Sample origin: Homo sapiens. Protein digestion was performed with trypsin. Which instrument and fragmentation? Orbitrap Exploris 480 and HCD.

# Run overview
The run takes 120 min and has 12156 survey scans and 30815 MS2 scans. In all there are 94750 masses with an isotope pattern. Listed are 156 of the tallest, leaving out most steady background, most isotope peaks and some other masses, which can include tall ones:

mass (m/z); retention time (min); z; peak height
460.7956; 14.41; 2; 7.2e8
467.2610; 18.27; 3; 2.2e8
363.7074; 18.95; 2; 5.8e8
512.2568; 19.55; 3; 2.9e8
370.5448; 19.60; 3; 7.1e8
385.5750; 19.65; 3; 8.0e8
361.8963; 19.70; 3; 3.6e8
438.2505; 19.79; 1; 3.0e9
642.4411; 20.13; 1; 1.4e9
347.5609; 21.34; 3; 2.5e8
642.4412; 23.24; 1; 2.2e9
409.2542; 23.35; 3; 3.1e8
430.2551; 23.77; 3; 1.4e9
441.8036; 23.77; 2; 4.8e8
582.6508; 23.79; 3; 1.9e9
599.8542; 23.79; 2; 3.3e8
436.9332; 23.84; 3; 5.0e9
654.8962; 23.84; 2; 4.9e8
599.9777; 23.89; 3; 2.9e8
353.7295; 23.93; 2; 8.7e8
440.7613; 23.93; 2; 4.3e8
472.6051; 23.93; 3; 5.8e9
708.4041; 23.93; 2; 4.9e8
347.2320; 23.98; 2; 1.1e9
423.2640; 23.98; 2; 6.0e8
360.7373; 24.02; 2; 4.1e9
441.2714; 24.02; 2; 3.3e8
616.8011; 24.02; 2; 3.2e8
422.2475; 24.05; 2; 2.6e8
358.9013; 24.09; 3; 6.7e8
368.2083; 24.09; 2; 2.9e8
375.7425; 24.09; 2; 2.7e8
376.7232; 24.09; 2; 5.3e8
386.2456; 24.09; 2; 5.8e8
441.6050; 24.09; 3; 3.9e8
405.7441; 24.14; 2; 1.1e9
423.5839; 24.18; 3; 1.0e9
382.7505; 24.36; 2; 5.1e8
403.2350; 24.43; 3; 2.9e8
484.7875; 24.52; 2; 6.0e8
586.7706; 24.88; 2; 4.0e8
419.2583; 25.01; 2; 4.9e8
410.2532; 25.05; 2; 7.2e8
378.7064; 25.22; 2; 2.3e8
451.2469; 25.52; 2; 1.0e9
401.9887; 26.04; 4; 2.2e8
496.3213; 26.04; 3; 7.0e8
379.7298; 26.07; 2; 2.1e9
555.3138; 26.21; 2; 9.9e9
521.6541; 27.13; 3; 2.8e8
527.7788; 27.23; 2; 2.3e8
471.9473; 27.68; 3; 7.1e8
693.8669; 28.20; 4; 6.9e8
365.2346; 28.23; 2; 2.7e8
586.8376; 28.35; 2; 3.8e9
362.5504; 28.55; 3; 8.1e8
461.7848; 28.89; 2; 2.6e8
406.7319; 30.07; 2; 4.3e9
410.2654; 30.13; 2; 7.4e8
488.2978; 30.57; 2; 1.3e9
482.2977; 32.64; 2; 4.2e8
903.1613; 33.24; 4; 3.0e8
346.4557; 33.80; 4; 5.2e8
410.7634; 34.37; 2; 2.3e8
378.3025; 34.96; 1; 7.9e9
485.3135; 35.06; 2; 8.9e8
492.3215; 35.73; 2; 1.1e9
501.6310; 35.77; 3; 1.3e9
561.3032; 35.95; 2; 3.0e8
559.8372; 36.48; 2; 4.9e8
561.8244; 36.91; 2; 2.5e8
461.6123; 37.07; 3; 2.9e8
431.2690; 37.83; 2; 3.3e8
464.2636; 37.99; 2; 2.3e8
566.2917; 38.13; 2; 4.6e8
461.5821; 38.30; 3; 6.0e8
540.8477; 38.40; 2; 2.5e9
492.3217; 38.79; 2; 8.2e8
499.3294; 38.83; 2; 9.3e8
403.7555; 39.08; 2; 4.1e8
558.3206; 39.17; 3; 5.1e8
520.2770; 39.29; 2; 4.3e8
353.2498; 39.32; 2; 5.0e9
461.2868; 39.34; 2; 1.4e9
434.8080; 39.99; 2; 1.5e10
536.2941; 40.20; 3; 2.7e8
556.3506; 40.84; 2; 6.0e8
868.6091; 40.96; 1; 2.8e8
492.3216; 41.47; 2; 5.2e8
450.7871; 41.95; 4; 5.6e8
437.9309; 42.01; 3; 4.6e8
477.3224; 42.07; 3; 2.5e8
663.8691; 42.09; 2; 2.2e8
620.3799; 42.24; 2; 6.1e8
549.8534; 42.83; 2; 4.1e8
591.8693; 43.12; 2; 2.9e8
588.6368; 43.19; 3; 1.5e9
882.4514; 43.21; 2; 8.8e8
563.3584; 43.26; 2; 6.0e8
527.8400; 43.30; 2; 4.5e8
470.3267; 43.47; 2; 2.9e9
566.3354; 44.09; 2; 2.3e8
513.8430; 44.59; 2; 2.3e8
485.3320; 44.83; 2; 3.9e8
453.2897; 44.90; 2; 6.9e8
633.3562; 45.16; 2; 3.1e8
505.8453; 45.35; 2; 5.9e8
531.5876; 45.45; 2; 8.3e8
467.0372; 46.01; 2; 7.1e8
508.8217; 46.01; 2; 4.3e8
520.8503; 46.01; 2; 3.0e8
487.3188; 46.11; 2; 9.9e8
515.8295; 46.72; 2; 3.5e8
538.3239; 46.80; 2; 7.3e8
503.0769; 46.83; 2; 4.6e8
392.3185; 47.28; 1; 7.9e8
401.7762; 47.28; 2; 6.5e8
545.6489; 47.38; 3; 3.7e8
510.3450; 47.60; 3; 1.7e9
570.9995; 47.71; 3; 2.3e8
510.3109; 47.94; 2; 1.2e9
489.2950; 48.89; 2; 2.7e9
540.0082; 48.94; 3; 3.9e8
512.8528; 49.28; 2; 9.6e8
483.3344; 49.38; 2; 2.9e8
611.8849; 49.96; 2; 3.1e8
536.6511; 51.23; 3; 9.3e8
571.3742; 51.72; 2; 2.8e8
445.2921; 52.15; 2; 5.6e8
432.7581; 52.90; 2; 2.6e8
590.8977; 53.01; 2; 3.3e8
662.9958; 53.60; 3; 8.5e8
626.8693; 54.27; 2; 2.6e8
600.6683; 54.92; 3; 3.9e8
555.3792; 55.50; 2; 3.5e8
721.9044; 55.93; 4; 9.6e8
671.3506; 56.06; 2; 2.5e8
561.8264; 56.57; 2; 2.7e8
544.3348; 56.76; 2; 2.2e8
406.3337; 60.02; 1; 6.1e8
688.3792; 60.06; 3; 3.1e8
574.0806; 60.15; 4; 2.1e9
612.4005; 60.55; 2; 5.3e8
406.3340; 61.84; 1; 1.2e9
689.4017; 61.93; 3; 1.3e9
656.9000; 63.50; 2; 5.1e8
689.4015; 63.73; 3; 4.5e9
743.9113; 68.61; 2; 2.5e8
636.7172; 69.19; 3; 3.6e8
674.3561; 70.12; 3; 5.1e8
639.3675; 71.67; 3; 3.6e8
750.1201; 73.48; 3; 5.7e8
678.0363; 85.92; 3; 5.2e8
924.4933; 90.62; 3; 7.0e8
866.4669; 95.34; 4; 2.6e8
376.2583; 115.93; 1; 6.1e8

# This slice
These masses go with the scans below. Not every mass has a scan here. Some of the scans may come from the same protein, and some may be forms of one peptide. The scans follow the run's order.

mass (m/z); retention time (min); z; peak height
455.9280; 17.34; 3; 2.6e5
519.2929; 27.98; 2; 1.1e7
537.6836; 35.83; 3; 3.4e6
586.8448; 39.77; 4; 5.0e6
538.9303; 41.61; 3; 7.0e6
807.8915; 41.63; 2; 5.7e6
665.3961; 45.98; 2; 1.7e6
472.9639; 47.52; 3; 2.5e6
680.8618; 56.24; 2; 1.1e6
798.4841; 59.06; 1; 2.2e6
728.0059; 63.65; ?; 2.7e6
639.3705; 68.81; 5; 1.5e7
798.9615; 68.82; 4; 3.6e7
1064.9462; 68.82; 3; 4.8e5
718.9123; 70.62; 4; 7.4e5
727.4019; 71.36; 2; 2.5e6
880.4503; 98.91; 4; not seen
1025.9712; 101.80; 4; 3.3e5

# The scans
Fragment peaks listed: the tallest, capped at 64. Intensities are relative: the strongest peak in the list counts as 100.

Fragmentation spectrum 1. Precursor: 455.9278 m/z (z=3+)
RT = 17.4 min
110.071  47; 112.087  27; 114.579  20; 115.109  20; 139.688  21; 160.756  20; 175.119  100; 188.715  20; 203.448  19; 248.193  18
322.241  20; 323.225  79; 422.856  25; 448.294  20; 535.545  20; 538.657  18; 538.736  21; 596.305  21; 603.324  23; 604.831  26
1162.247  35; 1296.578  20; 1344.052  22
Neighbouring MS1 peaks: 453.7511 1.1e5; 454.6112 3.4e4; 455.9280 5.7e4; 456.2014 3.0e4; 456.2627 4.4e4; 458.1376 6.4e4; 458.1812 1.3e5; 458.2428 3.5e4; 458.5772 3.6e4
What each peak is: none made
Interpretation: unidentified

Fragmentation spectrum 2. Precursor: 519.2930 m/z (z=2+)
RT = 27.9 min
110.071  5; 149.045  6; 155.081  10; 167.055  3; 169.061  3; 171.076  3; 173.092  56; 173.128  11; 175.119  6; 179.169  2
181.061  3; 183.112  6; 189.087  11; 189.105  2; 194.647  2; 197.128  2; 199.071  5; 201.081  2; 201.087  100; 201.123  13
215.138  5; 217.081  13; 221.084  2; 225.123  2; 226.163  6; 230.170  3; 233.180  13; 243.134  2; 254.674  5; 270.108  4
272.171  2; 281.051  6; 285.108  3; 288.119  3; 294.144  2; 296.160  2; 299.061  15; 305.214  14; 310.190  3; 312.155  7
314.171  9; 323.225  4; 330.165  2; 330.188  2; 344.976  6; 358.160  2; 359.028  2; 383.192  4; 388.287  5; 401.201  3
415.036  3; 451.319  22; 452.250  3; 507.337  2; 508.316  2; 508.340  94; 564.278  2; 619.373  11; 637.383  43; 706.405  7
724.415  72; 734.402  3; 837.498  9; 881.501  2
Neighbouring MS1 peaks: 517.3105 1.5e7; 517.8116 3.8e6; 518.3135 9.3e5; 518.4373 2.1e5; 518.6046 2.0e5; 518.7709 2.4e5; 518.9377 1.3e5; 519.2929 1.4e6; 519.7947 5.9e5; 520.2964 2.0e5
What each peak is: 451.319 [y1], 508.340 [y2], 637.383 [y3], 724.415 [y4], 837.498 [y5], 201.087 [b2], 314.171 [b3], 401.201 [b4], 619.373 [y3-H2O], 706.405 [y4-H2O], 296.160 [b3-H2O], 383.192 [b4-H2O], 173.092 [a2], 173.128 [int. LS-CO], 183.112 [int. LS-H2O], 189.087 [int. SE-CO], 199.071 [int. SE-H2O], 201.123 [int. LS], 215.138 [int. EL-CO], 217.081 [int. SE], 225.123 [int. EL-H2O], 243.134 [int. EL], 312.155 [int. ELS-H2O], 330.165 [int. ELS], 305.214 [intact tag]
Interpretation: AELSEGK(+304.21)
Match confidence: 98%
Protein: Tropomyosin alpha-1 chain (TPM1, P09493)

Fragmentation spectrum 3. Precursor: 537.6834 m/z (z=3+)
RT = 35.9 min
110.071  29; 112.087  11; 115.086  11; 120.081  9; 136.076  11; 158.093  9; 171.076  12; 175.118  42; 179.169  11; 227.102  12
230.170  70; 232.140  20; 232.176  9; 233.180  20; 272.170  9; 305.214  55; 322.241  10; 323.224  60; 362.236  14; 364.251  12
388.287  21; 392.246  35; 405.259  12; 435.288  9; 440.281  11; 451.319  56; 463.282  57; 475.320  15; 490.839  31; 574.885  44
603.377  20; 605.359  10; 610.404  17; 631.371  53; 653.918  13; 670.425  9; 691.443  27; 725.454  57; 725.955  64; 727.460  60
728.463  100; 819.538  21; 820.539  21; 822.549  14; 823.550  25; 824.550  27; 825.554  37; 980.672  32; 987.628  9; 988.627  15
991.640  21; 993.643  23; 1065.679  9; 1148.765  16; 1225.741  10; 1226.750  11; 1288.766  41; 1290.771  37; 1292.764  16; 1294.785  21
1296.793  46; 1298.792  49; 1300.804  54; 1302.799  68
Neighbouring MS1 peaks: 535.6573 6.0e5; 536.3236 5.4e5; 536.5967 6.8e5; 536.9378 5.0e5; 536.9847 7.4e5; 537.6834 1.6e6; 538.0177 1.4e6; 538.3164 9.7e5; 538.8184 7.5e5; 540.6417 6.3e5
What each peak is: 451.319 [y1], 980.672 [y3], 490.839 [y3++], 1148.765 [y5], 574.885 [y5++], 610.404 [y6++], 392.246 [b1], 463.282 [b2], 631.371 [b4], 364.251 [a1], 435.288 [a2], 603.377 [a4], 305.214 [intact tag]
Interpretation: (+304.21)-SAPAPK(+304.21)K(+304.21)
Match confidence: 95%
Protein: Histone H2B type 1-K (H2BC12, O60814) (or a close relative)

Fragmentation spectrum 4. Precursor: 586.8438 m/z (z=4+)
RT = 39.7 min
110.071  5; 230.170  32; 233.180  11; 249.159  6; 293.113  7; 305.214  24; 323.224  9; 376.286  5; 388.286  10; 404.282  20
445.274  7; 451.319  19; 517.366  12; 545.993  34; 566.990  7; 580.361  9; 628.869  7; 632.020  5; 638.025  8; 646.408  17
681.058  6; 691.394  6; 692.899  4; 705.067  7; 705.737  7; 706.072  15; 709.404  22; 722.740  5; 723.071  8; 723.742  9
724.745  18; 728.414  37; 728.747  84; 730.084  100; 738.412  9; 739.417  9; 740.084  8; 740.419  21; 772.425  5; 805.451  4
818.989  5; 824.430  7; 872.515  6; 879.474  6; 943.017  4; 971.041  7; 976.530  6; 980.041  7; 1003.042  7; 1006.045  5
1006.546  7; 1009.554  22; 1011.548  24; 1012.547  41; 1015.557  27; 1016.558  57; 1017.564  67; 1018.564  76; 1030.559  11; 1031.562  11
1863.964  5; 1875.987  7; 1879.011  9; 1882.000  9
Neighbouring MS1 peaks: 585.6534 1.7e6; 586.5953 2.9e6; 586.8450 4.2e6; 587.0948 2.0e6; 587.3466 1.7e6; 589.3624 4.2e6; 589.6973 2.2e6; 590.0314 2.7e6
What each peak is: 451.319 [y1], 580.361 [y2], 709.404 [y3], 824.430 [y4], 628.869 [y5++], 692.899 [y6++], 728.414 [y7++], 566.990 [y9+++], 971.041 [y11++], 404.282 [b1], 517.366 [b2], 646.408 [b3], 445.274 [b5++], 545.993 [b9+++], 632.020 [b11+++], 691.394 [y3-H2O], 872.515 [b5-NH3], 376.286 [a1], 305.214 [intact tag]
Interpretation: (+304.21)-VIESRAQK(+304.21)DEEK(+304.21)
Match confidence: 99%
Protein: Tropomyosin alpha-1 chain (TPM1, P09493)

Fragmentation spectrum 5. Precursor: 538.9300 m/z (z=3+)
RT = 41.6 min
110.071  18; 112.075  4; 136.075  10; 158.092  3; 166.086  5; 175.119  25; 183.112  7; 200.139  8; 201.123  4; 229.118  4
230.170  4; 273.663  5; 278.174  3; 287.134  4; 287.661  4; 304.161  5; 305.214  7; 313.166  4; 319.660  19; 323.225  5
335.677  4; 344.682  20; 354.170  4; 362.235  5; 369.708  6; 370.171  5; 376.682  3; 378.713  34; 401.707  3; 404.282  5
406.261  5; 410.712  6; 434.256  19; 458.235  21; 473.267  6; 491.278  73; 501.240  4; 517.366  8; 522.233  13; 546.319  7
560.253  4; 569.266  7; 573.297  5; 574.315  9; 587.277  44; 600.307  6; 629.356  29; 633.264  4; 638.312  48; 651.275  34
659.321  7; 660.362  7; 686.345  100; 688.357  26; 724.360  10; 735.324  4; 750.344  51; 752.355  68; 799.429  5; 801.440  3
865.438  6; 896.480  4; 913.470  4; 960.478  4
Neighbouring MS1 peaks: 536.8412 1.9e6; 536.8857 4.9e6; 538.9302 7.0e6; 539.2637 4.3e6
What each peak is: 175.119 [y1], 304.161 [y2], 522.233 [y4], 651.275 [y5], 750.344 [y6], 434.256 [b1], 491.278 [b2], 638.312 [b3], 752.355 [b4], 865.438 [b5], 158.092 [y1-NH3], 287.134 [y2-NH3], 458.235 [y4-CH4SO], 587.277 [y5-CH4SO], 633.264 [y5-H2O], 686.345 [y6-CH4SO], 799.429 [y7-CH4SO], 913.470 [y8-CH4SO], 473.267 [b2-H2O], 574.315 [b3-CH4SO], 688.357 [b4-CH4SO], 735.324 [b4-NH3], 801.440 [b5-CH4SO], 406.261 [a1], 724.360 [a4], 201.123 [int. VE-CO], 229.118 [int. VE], 305.214 [intact tag]
Interpretation: (+304.21)-EGM(+15.99)NIVEAM(+15.99)ER
Match confidence: 99%
Protein: Peptidyl-prolyl cis-trans isomerase A (PPIA, P62937)

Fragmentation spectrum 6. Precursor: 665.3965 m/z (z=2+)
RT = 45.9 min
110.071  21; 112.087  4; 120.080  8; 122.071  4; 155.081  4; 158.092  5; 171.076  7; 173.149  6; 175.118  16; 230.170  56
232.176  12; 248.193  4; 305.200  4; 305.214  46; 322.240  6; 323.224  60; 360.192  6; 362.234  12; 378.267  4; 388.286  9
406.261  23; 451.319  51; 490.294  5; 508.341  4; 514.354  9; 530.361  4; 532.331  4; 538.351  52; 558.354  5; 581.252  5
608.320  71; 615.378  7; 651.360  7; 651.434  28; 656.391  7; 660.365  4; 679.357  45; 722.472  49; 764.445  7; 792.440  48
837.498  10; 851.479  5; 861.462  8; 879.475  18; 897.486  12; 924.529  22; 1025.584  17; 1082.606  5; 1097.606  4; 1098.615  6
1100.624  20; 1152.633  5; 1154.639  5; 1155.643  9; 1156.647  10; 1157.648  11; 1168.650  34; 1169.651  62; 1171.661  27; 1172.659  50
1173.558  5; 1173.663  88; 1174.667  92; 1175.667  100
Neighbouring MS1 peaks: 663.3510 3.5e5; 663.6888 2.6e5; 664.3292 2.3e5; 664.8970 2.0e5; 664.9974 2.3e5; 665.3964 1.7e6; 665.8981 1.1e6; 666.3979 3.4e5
What each peak is: 451.319 [y1], 538.351 [y2], 651.434 [y3], 722.472 [y4], 837.498 [y5], 924.529 [y6], 406.261 [b1], 608.320 [b3], 679.357 [b4], 792.440 [b5], 879.475 [b6], 861.462 [b6-H2O], 378.267 [a1], 651.360 [a4], 764.445 [a5], 851.479 [a6], 656.391 [p-H2O++], 305.214 [intact tag]
Interpretation: (+304.21)-TSDALSK(+304.21)
Match confidence: 99%
Protein: B-cell receptor-associated protein 29 (BCAP29, Q9UHQ4)

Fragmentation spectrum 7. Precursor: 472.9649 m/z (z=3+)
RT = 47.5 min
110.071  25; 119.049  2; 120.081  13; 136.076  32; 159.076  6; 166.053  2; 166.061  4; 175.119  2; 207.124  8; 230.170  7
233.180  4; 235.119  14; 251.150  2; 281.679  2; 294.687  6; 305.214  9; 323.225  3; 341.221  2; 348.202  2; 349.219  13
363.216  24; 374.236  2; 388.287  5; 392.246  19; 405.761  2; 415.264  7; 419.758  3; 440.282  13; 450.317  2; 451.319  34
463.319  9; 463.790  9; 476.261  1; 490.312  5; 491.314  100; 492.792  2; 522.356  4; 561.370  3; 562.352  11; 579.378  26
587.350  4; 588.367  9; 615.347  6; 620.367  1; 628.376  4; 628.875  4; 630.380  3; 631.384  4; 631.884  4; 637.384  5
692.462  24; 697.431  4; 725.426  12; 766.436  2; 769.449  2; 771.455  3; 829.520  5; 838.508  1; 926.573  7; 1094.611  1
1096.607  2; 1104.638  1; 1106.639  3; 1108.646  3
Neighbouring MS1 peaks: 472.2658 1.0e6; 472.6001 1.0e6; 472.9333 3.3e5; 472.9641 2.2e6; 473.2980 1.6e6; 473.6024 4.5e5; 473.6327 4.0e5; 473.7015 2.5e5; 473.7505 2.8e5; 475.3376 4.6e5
What each peak is: 451.319 [y1], 579.378 [y2], 692.462 [y3], 829.520 [y4], 415.264 [y4++], 926.573 [y5], 463.790 [y5++], 392.246 [b1], 491.314 [b2], 588.367 [b3], 725.426 [b4], 363.216 [b4++], 838.508 [b5], 419.758 [b5++], 561.370 [y2-H2O], 562.352 [y2-NH3], 281.679 [y2-NH3++], 463.319 [a2], 697.431 [a4], 207.124 [int. PH-CO], 235.119 [int. PH], 251.150 [int. HL], 348.202 [int. PHL], 476.261 [int. PHLQ], 110.071 [imm(H)], 305.214 [intact tag]
Interpretation: (+304.21)-SVPHLQK(+304.21)
Match confidence: 99%
Protein: Annexin A2 (ANXA2, P07355) (or a close relative)

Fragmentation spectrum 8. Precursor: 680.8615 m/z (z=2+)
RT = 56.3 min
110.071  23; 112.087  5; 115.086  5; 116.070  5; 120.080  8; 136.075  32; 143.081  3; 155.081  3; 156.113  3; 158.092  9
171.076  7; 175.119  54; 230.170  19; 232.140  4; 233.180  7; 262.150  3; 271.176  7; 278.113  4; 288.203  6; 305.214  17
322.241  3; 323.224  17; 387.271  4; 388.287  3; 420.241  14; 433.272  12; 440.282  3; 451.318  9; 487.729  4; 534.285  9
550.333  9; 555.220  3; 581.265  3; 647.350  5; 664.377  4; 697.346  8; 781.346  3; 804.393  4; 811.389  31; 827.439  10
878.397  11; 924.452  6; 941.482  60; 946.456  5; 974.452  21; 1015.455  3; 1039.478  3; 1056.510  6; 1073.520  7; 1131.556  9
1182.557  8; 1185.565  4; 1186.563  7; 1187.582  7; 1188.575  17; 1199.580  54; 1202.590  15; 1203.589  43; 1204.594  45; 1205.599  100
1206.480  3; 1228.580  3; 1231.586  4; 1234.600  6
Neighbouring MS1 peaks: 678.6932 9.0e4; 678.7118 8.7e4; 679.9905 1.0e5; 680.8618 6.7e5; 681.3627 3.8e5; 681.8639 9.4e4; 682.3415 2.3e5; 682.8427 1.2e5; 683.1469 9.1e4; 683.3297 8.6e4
What each peak is: 175.119 [y1], 288.203 [y2], 387.271 [y3], 550.333 [y4], 664.377 [y5], 827.439 [y6], 941.482 [y7], 420.241 [b1], 534.285 [b2], 697.346 [b3], 811.389 [b4], 974.452 [b5], 1073.520 [b6], 158.092 [y1-NH3], 271.176 [y2-NH3], 647.350 [y5-NH3], 924.452 [y7-NH3], 946.456 [a5], 555.220 [int. NYNY], 112.087 [imm(R-NH3)], 136.075 [imm(Y)], 305.214 [intact tag]
Interpretation: (+304.21)-N(+0.98)NYNYVIR
Match confidence: 99%
Protein: Secreted frizzled-related protein 3 (FRZB, Q92765)

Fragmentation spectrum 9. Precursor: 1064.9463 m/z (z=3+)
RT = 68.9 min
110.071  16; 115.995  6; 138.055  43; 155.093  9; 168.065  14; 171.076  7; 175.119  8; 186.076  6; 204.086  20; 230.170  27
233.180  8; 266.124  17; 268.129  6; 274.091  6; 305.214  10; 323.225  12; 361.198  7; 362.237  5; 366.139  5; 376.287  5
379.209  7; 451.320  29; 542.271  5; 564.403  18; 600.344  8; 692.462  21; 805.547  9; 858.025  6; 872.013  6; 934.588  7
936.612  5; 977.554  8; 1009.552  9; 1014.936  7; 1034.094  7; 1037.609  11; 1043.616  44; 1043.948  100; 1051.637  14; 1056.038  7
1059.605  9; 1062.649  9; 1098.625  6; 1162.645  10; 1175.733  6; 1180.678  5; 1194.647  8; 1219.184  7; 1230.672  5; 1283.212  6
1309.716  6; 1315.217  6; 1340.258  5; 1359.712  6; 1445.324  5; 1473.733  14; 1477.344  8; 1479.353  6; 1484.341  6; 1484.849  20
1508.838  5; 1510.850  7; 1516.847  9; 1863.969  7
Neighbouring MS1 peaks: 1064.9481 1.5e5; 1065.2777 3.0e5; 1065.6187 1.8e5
What each peak is: 451.320 [y1], 564.403 [y2], 692.462 [y3], 805.547 [y4], 934.588 [y5], 1062.649 [y6], 1175.733 [y7], 936.612 [b3], 1051.637 [b4], 1180.678 [b5], 1309.716 [b6], 1009.552 [b9++], 1194.647 [b12++], 1315.217 [b14++], 1043.616 [p-CH4SO+++], 305.214 [intact tag], 1043.948 [p-CH4SO+++ iso1]
Interpretation: (+304.21)-AQK(+304.21)DEEK(+304.21)M(+15.99)EIQEIQLK(+304.21)
Match confidence: 99%
Protein: Tropomyosin alpha-1 chain (TPM1, P09493)

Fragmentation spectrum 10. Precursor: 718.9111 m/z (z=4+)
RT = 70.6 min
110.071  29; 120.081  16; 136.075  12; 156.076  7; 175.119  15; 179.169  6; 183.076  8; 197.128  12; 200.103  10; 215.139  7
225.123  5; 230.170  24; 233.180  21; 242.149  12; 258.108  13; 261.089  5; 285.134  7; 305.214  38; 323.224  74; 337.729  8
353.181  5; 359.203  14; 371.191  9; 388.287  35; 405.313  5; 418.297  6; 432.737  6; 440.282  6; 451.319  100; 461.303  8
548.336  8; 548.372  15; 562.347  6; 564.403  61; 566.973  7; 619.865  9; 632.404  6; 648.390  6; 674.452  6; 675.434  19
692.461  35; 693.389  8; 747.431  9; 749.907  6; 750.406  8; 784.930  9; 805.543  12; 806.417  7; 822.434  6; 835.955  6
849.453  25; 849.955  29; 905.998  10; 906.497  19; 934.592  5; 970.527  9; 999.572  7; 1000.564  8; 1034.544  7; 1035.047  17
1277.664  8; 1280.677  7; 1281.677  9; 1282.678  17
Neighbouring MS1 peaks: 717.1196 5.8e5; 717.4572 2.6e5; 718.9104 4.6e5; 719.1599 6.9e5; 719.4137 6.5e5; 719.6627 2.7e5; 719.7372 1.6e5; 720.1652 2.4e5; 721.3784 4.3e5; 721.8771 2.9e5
Against scan 9, the neutral mass is about 320.20 Da lighter. Recurring here: that scan's y1, y2, y3, y4 and y5. Shifted by that mass, divided by the ion's charge: that scan's b9++ to 849.453, b12++ to 1034.544.
What each peak is: 451.319 [y1], 564.403 [y2], 692.461 [y3], 805.543 [y4], 934.592 [y5], 200.103 [b2], 632.404 [b3], 747.431 [b4], 784.930 [b8++], 849.453 [b9++], 905.998 [b10++], 1034.544 [b12++], 674.452 [y3-H2O], 675.434 [y3-NH3], 183.076 [b2-NH3], 353.181 [int. EIQ-H2O], 371.191 [int. EIQ], 693.389 [int. EK(+304.21)M], 806.417 [int. K(+304.21)DEE], 822.434 [int. EEK(+304.21)M], 305.214 [intact tag], 849.955 [b9++ iso1], 906.497 [b10++ iso1]
Interpretation: AQK(+304.21)DEEK(+304.21)MEIQEIQLK(+304.21)
Match confidence: 99%
Protein: Tropomyosin alpha-1 chain (TPM1, P09493)

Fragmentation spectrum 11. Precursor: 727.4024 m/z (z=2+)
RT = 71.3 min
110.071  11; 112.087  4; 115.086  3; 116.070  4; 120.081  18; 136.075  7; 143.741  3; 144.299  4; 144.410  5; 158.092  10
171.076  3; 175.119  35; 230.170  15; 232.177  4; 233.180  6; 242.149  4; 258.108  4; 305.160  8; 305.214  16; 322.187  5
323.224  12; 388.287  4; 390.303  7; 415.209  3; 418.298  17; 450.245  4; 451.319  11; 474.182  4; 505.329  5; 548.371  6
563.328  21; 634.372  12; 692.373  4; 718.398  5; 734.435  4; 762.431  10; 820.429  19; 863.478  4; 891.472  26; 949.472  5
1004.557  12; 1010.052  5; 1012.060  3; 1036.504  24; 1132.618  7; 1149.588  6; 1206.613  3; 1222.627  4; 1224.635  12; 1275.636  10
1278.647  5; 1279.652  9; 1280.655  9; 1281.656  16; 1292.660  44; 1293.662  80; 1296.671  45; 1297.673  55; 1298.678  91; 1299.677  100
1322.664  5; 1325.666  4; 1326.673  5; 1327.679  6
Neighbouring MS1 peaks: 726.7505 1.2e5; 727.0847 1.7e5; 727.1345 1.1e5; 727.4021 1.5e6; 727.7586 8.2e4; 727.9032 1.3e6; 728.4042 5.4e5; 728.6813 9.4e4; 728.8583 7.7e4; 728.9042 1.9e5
What each peak is: 175.119 [y1], 322.187 [y2], 450.245 [y3], 563.328 [y4], 692.373 [y5], 820.429 [y6], 949.472 [y7], 1036.504 [y8], 418.298 [b1], 505.329 [b2], 634.372 [b3], 762.431 [b4], 891.472 [b5], 1004.557 [b6], 1132.618 [b7], 158.092 [y1-NH3], 305.160 [y2-NH3], 390.303 [a1], 734.435 [a4], 863.478 [a5], 718.398 [p-H2O++], 474.182 [int. SEQE], 112.087 [imm(R-NH3)], 120.081 [imm(F)], 305.214 [intact tag]
Interpretation: (+304.21)-LSEQELQFR
Match confidence: 99%
Protein: MICOS complex subunit MIC60 (IMMT, Q16891)

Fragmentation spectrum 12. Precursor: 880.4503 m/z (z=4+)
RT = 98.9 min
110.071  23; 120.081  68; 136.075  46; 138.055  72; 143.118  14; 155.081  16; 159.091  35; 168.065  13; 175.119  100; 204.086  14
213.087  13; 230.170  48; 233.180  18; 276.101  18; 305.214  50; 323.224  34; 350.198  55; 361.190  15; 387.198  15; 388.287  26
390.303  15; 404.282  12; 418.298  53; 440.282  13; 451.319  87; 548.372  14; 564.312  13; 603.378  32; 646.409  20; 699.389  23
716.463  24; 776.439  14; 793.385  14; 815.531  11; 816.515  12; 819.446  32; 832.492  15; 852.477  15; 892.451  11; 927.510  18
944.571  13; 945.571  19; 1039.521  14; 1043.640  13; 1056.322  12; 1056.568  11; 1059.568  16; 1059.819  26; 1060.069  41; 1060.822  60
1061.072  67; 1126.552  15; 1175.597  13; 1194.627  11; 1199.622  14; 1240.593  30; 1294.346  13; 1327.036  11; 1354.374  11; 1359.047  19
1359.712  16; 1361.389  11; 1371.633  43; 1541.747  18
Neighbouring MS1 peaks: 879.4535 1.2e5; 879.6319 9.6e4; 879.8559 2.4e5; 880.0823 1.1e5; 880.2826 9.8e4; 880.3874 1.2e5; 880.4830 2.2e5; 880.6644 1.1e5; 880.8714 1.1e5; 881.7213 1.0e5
What each peak is: 175.119 [y1], 564.312 [y4], 793.385 [y6], 892.451 [y7], 1039.521 [y8], 1126.552 [y9], 1240.593 [y10], 1371.633 [y11], 1541.747 [y13], 276.101 [int. AM(+15.99)G], 110.071 [imm(H)], 120.081 [imm(F)], 305.214 [intact tag]
Interpretation: (+304.21)-Q(+0.98)VHPDTGISSK(+304.21)AM(+15.99)GIMNSFVNDIFER
Match confidence: 70%
Other candidates: (+304.21)-QVHP(+15.99)DTGISSK(+304.21)AMGIMNSFVNDIFER at M+1 - 10%; (+304.21)-QVHPDTGISSK(+304.21)AM(+15.99)GIMNSFVNDIFER at M+1 - 5%
Protein: Histone H2B type 1-K (H2BC12, O60814) (or a close relative)

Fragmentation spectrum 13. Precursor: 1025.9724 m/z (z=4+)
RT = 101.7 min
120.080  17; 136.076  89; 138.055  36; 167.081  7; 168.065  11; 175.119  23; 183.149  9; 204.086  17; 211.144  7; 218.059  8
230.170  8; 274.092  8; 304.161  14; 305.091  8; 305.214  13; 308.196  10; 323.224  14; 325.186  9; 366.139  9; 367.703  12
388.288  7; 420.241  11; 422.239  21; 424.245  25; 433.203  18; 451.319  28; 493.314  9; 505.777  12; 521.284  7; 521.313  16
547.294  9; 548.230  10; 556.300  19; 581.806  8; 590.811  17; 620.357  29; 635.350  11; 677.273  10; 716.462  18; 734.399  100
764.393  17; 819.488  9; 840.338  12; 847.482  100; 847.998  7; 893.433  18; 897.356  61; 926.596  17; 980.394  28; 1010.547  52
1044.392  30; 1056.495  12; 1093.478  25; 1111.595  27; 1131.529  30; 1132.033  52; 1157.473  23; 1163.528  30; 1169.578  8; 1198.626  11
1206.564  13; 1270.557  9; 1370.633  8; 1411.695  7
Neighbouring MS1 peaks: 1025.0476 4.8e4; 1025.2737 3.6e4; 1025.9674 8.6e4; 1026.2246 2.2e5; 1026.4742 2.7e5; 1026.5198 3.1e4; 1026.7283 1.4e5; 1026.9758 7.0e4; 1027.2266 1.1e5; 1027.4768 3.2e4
What each peak is: 175.119 [y1], 304.161 [y2], 433.203 [y3], 548.230 [y4], 677.273 [y5], 840.338 [y6], 897.356 [y7], 1044.392 [y8], 1157.473 [y9], 1270.557 [y10], 1163.528 [y19++], 420.241 [b1], 521.284 [b2], 620.357 [b3], 734.399 [b4], 847.482 [b5], 1010.547 [b6], 1111.595 [b7], 1198.626 [b8], 980.394 [y8-CH4SO], 1093.478 [y9-CH4SO], 1206.564 [y10-CH4SO], 1131.529 [y19-CH4SO++], 819.488 [a5], 183.149 [int. PL-CO], 211.144 [int. PL], 218.059 [int. GC(+57.02)], 305.091 [int. SGC(+57.02)], 308.196 [int. PPL], 325.186 [int. PLN], 422.239 [int. PPLN], 635.350 [int. PPLNVN], 136.076 [imm(Y)], 305.214 [intact tag], 1132.033 [y19-CH4SO++ iso1]
Interpretation: (+304.21)-DTVNLYTSSGC(+57.02)LC(+57.02)PPLNVNEEYIIM(+15.99)GYEDEER
Match confidence: 99%
Protein: Secreted frizzled-related protein 3 (FRZB, Q92765)

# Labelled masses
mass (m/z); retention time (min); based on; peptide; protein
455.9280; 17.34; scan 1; unassigned; -
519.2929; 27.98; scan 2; AELSEGK(+304.21); TPM1
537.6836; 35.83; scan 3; (+304.21)-SAPAPK(+304.21)K(+304.21); H2BC12 (or a close relative)
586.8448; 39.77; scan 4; (+304.21)-VIESRAQK(+304.21)DEEK(+304.21); TPM1
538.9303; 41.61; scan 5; (+304.21)-EGM(+15.99)NIVEAM(+15.99)ER; PPIA
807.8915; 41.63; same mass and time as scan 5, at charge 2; (+304.21)-EGM(+15.99)NIVEAM(+15.99)ER; PPIA
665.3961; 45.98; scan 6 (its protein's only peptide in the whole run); (+304.21)-TSDALSK(+304.21); BCAP29 (rests on one peptide)
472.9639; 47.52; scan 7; (+304.21)-SVPHLQK(+304.21); ANXA2 (or a close relative)
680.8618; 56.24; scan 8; (+304.21)-N(+0.98)NYNYVIR; FRZB
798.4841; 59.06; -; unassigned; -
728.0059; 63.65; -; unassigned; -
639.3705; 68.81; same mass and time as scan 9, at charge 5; (+304.21)-AQK(+304.21)DEEK(+304.21)M(+15.99)EIQEIQLK(+304.21); TPM1
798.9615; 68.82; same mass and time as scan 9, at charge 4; (+304.21)-AQK(+304.21)DEEK(+304.21)M(+15.99)EIQEIQLK(+304.21); TPM1
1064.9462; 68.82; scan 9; (+304.21)-AQK(+304.21)DEEK(+304.21)M(+15.99)EIQEIQLK(+304.21); TPM1
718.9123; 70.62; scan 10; AQK(+304.21)DEEK(+304.21)MEIQEIQLK(+304.21); TPM1
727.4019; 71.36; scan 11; (+304.21)-LSEQELQFR; IMMT
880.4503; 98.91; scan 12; (+304.21)-Q(+0.98)VHPDTGISSK(+304.21)AM(+15.99)GIMNSFVNDIFER (modification uncertain); H2BC12 (or a close relative)
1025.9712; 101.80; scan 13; (+304.21)-DTVNLYTSSGC(+57.02)LC(+57.02)PPLNVNEEYIIM(+15.99)GYEDEER; FRZB

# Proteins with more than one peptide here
- Scans 2, 4, 9 and 10: 3 peptides of Tropomyosin alpha-1 chain (TPM1, P09493). These scans cover residues 129-149 and 183-189 of its 284 residues.
- Scans 3 and 12: 2 peptides of Histone H2B type 1-K (H2BC12, O60814). These scans cover residues 7-13 and 48-73 of its 126 residues. Each could also come from a close relative.
- Scans 8 and 13: 2 peptides of Secreted frizzled-related protein 3 (FRZB, Q92765). These scans cover residues 193-200 and 233-264 of its 325 residues.